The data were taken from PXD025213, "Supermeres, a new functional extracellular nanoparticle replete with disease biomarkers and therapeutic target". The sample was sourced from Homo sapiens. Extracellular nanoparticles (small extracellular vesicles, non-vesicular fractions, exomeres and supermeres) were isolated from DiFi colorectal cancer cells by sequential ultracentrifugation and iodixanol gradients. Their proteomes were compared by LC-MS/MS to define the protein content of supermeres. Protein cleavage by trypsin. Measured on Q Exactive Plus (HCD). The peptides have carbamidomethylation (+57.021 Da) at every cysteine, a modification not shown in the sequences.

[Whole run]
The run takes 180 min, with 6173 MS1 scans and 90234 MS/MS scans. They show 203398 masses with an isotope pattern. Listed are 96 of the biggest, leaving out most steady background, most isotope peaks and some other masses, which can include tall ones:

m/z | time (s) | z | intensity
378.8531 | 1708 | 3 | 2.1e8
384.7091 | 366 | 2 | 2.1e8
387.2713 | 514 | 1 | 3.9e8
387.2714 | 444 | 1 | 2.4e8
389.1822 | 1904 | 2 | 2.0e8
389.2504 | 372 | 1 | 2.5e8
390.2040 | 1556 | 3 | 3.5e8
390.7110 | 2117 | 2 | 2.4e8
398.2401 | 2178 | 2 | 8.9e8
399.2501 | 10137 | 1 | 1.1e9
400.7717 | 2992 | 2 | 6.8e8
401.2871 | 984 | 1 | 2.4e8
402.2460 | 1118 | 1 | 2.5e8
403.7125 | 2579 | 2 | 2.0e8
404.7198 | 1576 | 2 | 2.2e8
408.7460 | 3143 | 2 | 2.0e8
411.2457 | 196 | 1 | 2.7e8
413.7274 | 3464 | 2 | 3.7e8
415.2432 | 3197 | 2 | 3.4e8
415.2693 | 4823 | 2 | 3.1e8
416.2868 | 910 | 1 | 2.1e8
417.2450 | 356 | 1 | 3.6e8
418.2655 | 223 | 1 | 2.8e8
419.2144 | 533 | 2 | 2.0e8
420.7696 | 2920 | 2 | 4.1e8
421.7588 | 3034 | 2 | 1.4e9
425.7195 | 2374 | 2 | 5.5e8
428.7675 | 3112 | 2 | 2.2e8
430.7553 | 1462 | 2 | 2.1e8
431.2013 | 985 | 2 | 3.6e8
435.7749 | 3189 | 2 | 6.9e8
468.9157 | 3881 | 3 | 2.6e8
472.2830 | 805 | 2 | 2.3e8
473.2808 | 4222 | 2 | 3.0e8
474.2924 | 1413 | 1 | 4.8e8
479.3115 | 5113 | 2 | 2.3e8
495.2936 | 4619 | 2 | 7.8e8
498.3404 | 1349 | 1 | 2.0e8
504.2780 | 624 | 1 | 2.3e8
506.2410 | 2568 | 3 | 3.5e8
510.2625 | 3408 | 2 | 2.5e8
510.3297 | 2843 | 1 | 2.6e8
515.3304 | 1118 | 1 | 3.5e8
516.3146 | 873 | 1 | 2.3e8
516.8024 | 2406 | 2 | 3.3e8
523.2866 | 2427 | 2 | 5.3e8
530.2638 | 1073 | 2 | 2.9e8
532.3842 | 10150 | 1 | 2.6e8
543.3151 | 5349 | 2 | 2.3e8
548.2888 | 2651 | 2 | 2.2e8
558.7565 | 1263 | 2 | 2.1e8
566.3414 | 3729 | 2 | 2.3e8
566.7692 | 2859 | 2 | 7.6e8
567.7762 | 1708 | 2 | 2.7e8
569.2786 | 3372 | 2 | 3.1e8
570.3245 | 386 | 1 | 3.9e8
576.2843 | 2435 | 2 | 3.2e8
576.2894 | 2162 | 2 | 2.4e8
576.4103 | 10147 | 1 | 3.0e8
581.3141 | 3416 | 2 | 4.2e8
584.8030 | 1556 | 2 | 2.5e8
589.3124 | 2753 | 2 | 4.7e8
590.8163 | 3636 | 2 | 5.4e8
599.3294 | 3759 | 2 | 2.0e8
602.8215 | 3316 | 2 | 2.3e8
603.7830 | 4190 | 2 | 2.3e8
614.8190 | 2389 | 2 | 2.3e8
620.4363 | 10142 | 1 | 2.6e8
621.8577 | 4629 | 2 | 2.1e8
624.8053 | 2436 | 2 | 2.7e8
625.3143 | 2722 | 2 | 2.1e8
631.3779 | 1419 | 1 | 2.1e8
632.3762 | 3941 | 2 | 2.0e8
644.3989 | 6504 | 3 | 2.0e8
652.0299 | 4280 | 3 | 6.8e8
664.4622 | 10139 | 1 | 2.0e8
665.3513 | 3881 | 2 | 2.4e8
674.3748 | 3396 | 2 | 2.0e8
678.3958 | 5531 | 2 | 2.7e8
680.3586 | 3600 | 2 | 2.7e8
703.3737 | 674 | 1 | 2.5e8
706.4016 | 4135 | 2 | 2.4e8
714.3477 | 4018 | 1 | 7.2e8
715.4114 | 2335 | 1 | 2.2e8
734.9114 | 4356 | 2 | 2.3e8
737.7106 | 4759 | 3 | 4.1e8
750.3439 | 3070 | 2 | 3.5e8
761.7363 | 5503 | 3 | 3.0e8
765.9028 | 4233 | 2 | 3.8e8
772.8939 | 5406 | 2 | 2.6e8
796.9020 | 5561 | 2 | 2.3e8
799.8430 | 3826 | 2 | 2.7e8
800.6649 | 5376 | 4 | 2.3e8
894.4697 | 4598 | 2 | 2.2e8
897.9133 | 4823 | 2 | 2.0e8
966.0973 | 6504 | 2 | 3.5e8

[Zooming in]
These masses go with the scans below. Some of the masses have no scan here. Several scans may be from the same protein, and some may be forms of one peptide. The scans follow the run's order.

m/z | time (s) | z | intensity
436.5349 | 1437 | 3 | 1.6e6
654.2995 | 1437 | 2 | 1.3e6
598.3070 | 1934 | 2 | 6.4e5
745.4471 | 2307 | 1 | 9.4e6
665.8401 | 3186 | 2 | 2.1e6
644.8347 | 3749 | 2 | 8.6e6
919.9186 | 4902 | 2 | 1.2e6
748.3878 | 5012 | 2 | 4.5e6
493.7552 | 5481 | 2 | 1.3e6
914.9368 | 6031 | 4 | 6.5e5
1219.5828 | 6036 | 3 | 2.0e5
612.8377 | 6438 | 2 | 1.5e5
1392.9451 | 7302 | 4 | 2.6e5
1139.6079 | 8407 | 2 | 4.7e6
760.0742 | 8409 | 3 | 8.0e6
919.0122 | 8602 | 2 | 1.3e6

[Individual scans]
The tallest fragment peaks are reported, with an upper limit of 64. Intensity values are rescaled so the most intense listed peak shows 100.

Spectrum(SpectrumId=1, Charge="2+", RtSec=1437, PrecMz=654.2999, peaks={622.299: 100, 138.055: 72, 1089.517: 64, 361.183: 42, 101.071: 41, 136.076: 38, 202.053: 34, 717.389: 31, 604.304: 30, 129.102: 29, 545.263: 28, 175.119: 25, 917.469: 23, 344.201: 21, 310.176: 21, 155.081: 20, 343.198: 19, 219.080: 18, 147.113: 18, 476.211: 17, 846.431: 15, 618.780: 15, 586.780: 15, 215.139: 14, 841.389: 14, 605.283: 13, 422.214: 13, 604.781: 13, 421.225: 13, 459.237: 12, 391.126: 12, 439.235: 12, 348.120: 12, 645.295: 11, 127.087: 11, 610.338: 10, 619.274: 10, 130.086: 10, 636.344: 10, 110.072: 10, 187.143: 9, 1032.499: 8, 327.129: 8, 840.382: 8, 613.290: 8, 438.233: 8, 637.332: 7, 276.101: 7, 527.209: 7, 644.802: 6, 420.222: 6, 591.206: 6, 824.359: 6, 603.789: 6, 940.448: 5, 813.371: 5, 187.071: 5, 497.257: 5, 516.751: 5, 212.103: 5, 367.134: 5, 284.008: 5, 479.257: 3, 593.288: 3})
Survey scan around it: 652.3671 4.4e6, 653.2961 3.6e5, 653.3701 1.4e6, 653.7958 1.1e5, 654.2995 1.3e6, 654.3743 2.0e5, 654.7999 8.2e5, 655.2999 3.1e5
Possible sequences: {"AM(+15.99)GDAEIKDGER": "99%"}
Peak annotations:
mz,ion
155.081,b2-CH4SO+
175.119,y1+
212.103,b3-CH4SO+
219.080,b2+
276.101,b3+
327.129,b4-CH4SO+
361.183,y3+
391.126,b4+
459.237,y8++
476.211,y4+
516.751,y9++
527.209,b6-CH4SO+
545.263,y10++
586.780,y11-CH4SO++
591.206,b6+
604.304,y5+
618.780,y11++
622.299,precursor-CH4SO++
645.295,precursor-H2O++
717.389,y6+
846.431,y7+
917.469,y8+
1032.499,y9+
1089.517,y10+

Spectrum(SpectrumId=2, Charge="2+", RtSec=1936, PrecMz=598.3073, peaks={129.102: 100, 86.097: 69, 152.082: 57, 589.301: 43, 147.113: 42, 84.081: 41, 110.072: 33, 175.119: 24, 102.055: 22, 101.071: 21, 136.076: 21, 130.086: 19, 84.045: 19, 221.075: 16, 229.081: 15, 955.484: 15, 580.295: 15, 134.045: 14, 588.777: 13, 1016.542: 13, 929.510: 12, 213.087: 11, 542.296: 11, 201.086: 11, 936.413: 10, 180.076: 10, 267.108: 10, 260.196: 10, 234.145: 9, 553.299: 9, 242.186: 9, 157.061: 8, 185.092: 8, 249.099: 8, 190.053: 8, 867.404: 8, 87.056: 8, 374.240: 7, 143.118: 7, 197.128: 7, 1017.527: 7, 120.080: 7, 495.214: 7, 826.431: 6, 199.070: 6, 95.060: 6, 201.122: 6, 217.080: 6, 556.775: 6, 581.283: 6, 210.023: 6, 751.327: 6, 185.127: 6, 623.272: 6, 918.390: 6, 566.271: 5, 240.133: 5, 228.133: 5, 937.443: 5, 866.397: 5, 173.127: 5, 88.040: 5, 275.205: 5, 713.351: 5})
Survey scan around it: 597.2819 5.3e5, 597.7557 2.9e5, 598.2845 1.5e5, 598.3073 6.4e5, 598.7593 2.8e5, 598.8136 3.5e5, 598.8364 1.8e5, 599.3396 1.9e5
Possible sequences: {"(+42.01)-HSEVQQANLK": "85%", "other": "15%"}
Peak annotations:
mz,ion
84.045,immonium E-H2O
84.081,immonium K-NH3
86.097,immonium L/I
87.056,immonium N
101.071,immonium Q
102.055,immonium E
110.072,immonium H
129.102,y1-H2O+
130.086,y1-NH3+
147.113,y1+
152.082,a1+
180.076,b1+
242.186,y2-H2O+
249.099,b2-H2O+
260.196,y2+
267.108,b2+
374.240,y3+
495.214,b4+
589.301,precursor-H2O++
623.272,b5+
751.327,b6+
929.510,y8+
936.413,b8+
1016.542,y9+

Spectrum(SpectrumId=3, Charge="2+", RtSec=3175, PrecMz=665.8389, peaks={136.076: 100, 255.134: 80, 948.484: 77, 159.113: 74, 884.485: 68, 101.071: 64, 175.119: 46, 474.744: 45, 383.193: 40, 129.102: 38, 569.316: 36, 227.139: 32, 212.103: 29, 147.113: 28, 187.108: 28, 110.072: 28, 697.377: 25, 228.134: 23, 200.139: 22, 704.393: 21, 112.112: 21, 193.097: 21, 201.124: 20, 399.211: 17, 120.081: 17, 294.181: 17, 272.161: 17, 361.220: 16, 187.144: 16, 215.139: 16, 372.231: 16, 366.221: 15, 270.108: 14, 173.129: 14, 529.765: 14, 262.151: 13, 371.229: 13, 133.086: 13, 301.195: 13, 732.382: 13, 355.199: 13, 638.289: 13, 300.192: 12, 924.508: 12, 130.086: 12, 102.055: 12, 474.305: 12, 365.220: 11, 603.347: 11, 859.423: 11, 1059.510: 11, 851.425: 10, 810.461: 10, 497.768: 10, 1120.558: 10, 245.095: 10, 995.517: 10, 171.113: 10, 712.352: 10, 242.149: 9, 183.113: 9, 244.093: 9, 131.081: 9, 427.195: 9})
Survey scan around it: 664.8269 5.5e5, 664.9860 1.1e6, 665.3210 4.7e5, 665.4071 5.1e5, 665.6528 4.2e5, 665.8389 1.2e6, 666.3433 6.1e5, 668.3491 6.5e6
Possible sequences: {"(+26.02)-LDQPM(+15.99)TEIVSR": "85%", "other": "15%"}
Peak annotations:
mz,ion
101.071,immonium Q
102.055,immonium E
112.112,a1+
175.119,y1+
227.139,a2+
255.134,b2+
262.151,y2+
300.192,internal IVS
355.199,a3+
361.220,y3+
383.193,b3+
474.305,y4+
474.744,y8++
529.765,y9-H2O++
603.347,y5+
704.393,y6+
851.425,y7+
884.485,y8-CH4SO+
948.484,y8+
1059.510,y9-NH3+

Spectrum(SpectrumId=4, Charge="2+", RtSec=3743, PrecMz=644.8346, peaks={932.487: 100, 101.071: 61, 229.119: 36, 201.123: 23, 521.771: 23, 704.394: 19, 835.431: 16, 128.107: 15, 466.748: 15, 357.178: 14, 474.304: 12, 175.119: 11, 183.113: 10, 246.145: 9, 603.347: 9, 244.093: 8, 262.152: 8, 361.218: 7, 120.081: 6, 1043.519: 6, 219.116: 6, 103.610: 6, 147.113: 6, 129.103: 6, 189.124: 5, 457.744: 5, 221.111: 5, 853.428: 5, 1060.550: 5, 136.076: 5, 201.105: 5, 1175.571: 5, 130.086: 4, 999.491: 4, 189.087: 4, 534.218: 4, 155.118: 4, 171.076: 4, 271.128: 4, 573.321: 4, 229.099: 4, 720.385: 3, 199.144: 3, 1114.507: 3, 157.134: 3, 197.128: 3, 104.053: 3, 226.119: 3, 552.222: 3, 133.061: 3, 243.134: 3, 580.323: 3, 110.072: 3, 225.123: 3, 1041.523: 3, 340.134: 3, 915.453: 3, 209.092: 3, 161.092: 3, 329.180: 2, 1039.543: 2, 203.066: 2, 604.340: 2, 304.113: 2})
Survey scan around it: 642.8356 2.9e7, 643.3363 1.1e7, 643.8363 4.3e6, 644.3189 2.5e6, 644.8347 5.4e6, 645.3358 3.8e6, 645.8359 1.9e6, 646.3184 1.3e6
Against scan 3, the neutral mass is about 42.01 Da lighter. Recurring here: that scan's y1+, y2+, y3+, y4+, y5+ and y6+.
Possible sequences: {"LDQPMTEIVSR": "99%"}
Peak annotations:
mz,ion
101.071,immonium Q
104.053,immonium M
175.119,y1+
201.105,internal PM-CO
201.123,a2+
225.123,internal EI-H2O
226.119,internal QP
229.099,internal PM
229.119,b2+
243.134,internal EI
244.093,internal DQ
262.152,y2+
329.180,a3+
357.178,b3+
361.218,y3+
457.744,y8-H2O++
466.748,y8++
474.304,y4+
521.771,y9-H2O++
603.347,y5+
704.394,y6+
835.431,y7+
932.487,y8+
1043.519,y9-NH3+
1060.550,y9+
1175.571,y10+

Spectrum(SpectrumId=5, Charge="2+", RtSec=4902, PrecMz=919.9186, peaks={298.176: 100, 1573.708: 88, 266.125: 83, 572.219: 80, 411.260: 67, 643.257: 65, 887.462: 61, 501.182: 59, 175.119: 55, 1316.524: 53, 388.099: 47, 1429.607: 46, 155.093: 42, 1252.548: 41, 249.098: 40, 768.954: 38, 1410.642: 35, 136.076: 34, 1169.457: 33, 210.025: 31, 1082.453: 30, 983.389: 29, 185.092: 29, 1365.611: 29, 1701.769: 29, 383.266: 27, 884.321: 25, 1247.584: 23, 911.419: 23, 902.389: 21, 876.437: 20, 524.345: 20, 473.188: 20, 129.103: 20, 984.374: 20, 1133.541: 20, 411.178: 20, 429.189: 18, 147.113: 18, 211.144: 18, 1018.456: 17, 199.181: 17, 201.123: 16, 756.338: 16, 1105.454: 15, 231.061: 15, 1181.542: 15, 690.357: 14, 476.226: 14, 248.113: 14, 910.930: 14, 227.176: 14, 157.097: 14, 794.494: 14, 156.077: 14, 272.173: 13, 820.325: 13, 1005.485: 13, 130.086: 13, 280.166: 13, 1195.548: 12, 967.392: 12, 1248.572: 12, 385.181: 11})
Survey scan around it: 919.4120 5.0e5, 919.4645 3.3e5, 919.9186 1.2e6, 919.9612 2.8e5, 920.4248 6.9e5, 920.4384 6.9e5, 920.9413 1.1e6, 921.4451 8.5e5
Possible sequences: {"HQYYNQEWTLWDR": "99%"}
Peak annotations:
mz,ion
136.076,immonium Y
175.119,y1+
248.113,b2-H2O+
249.098,b2-NH3+
266.125,b2+
411.178,b3-H2O+
429.189,b3+
476.226,y3+
690.357,y5+
876.437,y6+
1005.485,y7+
1133.541,y8+
1247.584,y9+
1410.642,y10+
1573.708,y11+
1701.769,y12+

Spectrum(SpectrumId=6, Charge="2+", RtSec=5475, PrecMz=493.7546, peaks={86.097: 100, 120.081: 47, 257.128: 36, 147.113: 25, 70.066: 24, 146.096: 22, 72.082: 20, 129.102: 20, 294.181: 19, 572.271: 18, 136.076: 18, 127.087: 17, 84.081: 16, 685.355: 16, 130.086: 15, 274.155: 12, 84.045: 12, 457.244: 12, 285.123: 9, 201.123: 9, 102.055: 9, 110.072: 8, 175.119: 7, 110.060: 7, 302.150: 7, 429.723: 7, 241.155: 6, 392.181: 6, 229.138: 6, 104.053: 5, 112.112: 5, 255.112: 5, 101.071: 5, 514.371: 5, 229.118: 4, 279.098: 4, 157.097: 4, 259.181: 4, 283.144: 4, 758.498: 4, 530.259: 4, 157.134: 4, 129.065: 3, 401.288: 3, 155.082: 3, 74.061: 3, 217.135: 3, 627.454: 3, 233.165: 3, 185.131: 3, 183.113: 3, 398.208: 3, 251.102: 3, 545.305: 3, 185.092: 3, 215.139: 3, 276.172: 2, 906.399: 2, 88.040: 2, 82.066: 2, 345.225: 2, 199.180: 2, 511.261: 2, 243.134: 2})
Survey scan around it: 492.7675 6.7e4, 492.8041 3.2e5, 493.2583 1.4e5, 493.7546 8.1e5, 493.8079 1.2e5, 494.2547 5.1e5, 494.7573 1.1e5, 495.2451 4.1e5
Possible sequences: {"(+26.02)-QFLDYFK": "80%", "other": "20%"}
Peak annotations:
mz,ion
84.045,immonium Q-NH3
84.081,immonium K-NH3
86.097,immonium L/I
88.040,immonium D
101.071,immonium Q
120.081,immonium F
127.087,a1+
129.102,y1-H2O+
130.086,y1-NH3+
136.076,immonium Y
147.113,y1+
155.082,b1+
201.123,internal LD-CO
229.118,internal LD
251.102,internal DY-CO
274.155,a2+
276.172,y2-H2O+
279.098,internal DY
285.123,b2-NH3+
294.181,y2+
302.150,b2+
392.181,internal LDY
398.208,b3-NH3+
457.244,y3+
530.259,b4+
572.271,y4+
685.355,y5+

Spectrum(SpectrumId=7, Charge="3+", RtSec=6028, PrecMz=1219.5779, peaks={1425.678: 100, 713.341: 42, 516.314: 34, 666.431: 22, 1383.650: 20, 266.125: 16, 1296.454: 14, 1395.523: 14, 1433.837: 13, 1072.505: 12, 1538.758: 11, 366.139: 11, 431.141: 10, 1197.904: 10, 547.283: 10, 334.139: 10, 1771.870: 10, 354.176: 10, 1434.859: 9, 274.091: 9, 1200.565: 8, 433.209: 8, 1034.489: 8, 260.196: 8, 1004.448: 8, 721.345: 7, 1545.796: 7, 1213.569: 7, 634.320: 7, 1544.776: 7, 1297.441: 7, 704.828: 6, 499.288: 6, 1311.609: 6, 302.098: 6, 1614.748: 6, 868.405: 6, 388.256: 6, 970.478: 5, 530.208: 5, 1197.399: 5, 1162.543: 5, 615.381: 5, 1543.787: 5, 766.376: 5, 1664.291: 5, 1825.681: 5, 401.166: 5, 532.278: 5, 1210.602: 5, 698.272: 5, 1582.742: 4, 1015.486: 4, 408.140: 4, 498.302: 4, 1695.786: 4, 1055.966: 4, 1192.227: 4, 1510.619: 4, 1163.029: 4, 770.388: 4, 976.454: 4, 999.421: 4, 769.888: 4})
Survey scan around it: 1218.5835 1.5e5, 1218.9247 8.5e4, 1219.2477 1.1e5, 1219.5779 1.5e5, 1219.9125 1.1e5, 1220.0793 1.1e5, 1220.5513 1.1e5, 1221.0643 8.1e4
Possible sequences: {"HQYYNQEWTLWDRFEVQGLQPNGEEM(+15.99)TLK via the M+1 peak": "25%", "HQYYN(+0.98)QEWTLWDRFEVQGLQPNGEEM(+15.99)TLK": "5%", "other": "70%"}
Peak annotations, assuming the first:
mz,ion
260.196,y2+
266.125,b2+
766.376,y6+
970.478,y9-CH4SO+
1034.489,y9+
1162.543,y10+
1197.904,precursor-CH4SO+++
1213.569,precursor-NH3+++
1311.609,b20++
1695.786,y27++

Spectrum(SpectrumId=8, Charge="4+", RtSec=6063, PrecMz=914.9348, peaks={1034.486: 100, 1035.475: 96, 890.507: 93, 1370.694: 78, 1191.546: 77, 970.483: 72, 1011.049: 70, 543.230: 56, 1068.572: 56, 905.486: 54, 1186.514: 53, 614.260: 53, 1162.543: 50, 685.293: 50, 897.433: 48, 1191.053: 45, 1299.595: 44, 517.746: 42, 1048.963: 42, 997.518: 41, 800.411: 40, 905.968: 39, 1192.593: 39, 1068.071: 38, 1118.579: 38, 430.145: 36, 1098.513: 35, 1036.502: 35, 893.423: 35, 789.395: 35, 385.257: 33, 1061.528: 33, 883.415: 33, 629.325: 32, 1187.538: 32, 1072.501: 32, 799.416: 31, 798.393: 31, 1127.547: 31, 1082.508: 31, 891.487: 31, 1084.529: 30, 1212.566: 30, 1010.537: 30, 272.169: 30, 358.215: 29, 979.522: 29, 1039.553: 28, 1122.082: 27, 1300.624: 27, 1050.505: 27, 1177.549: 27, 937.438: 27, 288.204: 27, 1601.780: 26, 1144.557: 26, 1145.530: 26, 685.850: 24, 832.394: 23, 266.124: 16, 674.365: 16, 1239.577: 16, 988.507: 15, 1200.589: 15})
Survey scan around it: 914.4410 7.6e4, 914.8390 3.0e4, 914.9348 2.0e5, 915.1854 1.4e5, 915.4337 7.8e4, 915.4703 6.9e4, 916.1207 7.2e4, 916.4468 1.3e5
Possible sequences: {"HQYYNQEWTLWDRFEVQGLQPNGEEM(+15.99)TLK via the M+1 peak": "85%", "other": "15%"}
Peak annotations:
mz,ion
266.124,b2+
517.746,y9++
937.438,y8+
970.483,y9-CH4SO+
1034.486,y9+
1048.963,b15++
1098.513,b16++
1145.530,y10-NH3+
1162.543,y10+
1191.053,b18++
1191.546,b18++ isotope

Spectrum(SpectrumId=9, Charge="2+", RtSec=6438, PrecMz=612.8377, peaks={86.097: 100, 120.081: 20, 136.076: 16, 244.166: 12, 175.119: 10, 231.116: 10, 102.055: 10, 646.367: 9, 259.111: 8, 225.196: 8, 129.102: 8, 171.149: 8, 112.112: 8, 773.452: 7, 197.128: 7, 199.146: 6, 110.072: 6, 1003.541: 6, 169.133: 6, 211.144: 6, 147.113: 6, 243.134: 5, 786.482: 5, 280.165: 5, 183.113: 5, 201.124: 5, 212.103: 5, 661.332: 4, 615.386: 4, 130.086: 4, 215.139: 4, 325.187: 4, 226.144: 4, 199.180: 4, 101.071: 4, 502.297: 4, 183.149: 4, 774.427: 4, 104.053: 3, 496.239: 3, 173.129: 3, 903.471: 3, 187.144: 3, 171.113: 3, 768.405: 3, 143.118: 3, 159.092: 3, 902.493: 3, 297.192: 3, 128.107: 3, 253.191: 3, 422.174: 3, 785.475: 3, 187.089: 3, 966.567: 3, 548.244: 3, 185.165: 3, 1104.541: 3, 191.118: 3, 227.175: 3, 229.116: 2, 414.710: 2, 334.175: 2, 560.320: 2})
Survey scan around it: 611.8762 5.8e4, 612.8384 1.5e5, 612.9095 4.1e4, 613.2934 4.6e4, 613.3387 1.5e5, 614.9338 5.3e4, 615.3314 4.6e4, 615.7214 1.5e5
Possible sequences: no peptide assigned

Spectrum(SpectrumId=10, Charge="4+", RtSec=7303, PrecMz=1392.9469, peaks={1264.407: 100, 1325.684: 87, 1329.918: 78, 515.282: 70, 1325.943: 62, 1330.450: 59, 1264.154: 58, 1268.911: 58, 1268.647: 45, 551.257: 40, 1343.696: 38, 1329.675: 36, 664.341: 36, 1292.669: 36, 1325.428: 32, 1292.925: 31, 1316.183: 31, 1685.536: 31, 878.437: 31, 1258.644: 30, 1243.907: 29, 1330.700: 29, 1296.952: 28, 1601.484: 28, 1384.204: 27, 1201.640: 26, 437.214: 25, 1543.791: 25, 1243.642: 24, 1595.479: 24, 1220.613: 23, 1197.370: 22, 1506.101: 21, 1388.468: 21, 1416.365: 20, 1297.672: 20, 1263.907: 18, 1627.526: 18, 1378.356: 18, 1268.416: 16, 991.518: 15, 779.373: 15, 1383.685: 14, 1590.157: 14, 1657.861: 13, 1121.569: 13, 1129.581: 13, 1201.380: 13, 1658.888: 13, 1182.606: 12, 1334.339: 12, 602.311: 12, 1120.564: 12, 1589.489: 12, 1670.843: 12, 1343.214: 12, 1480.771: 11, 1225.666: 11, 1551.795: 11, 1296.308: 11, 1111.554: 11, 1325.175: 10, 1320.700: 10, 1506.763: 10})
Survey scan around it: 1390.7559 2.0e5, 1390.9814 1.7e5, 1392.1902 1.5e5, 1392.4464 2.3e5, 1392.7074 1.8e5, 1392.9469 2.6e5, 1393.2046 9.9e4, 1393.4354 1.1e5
Possible sequences: no reliable match

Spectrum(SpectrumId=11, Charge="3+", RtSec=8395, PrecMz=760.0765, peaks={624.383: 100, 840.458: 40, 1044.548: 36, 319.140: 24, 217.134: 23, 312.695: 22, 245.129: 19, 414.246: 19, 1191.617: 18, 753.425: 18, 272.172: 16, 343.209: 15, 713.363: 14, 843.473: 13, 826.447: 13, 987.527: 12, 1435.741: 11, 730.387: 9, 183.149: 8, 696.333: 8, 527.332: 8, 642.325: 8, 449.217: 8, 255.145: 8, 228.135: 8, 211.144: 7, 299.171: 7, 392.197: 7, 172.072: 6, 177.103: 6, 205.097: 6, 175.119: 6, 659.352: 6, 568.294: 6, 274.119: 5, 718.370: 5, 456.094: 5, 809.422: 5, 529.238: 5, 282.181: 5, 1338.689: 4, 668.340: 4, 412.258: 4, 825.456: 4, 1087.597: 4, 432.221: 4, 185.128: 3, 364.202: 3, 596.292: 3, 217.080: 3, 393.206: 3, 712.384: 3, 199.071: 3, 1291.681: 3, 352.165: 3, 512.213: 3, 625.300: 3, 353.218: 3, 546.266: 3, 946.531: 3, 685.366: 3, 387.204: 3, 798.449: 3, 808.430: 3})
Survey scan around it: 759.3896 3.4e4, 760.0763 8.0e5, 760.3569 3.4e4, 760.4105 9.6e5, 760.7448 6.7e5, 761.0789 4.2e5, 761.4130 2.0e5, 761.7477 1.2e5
Possible sequences: {"NGFLNLALPFFGFSEPLAAPR": "99%"}
Peak annotations:
mz,ion
172.072,b2+
175.119,y1+
177.103,internal GF-CO
183.149,internal LP-CO
185.128,internal LA
199.071,internal SE-H2O
205.097,internal GF
211.144,internal LP
217.080,internal SE
217.134,internal PF-CO
228.135,internal LN
245.129,internal PF
255.145,y2-NH3+
272.172,y2+
282.181,internal ALP
299.171,internal NLA
312.695,y6++
319.140,b3+
343.209,y3+
352.165,internal FFG
353.218,internal PLAA
392.197,internal PFF
412.258,internal LNLA
414.246,y4+
432.221,b4+
449.217,internal PFFG
527.332,y5+
529.238,b5-NH3+
546.266,b5+
624.383,y6+
642.325,b6-NH3+
659.352,b6+
712.384,b7-H2O+
713.363,b7-NH3+
718.370,y13++
730.387,b7+
753.425,y7+
825.456,b8-H2O+
826.447,b8-NH3+
840.458,y8+
843.473,b8+
987.527,y9+
1044.548,y10+
1087.597,b10+
1191.617,y11+
1291.681,b12+
1338.689,y12+
1435.741,y13+

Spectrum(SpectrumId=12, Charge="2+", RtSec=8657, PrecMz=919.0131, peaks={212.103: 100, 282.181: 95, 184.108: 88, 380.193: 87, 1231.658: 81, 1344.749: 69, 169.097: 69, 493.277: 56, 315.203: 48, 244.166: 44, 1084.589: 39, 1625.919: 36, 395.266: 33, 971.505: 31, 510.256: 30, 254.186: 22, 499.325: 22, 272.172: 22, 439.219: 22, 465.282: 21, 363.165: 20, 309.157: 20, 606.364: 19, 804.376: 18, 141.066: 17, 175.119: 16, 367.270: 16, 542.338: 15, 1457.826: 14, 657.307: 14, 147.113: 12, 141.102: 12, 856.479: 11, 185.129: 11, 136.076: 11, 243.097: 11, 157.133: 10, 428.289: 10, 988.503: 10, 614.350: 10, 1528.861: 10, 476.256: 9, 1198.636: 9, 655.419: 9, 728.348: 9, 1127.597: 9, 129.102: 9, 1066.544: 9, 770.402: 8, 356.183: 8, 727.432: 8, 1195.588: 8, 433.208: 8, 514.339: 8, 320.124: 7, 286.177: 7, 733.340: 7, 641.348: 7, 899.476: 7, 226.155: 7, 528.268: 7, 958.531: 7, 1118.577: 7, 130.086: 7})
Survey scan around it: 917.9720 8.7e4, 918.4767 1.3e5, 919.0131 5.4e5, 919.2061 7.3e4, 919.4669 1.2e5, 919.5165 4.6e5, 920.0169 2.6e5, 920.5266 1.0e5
Possible sequences: not identified

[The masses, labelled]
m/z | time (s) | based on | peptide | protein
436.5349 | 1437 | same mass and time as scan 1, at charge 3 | AM(+15.99)GDAEIKDGER | COPB2
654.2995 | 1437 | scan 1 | AM(+15.99)GDAEIKDGER | COPB2
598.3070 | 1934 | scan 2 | (+42.01)-HSEVQQANLK | COPB2
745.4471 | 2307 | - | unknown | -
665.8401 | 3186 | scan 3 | (+26.02)-LDQPM(+15.99)TEIVSR | UBA1
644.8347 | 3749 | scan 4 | LDQPMTEIVSR | UBA1
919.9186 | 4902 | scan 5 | HQYYNQEWTLWDR | UBA1
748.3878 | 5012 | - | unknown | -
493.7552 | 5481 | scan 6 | (+26.02)-QFLDYFK (uncertain) | UBA1, if the peptide is right
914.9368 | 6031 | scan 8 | HQYYNQEWTLWDRFEVQGLQPNGEEM(+15.99)TLK via the M+1 peak | UBA1
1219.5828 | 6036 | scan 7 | HQYYNQEWTLWDRFEVQGLQPNGEEM(+15.99)TLK via the M+1 peak (only a guess) | UBA1, if the peptide is right
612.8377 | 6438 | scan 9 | unknown | -
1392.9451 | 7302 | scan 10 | unknown | -
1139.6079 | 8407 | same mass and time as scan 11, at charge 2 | NGFLNLALPFFGFSEPLAAPR | UBA1
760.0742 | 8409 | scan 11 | NGFLNLALPFFGFSEPLAAPR | UBA1
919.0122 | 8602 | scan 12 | unknown | -

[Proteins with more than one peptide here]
- Scans 1 and 2: 2 peptides of Coatomer subunit beta' (COPB2, P35606). These scans cover residues 319-340 of its 906 residues.
- Scans 3, 4, 5, 8 and 11: 4 peptides of Ubiquitin-like modifier-activating enzyme 1 (UBA1, P22314). These scans cover residues 924-973 and 1011-1021 of its 1058 residues. Scans 6 and 7 may belong here too.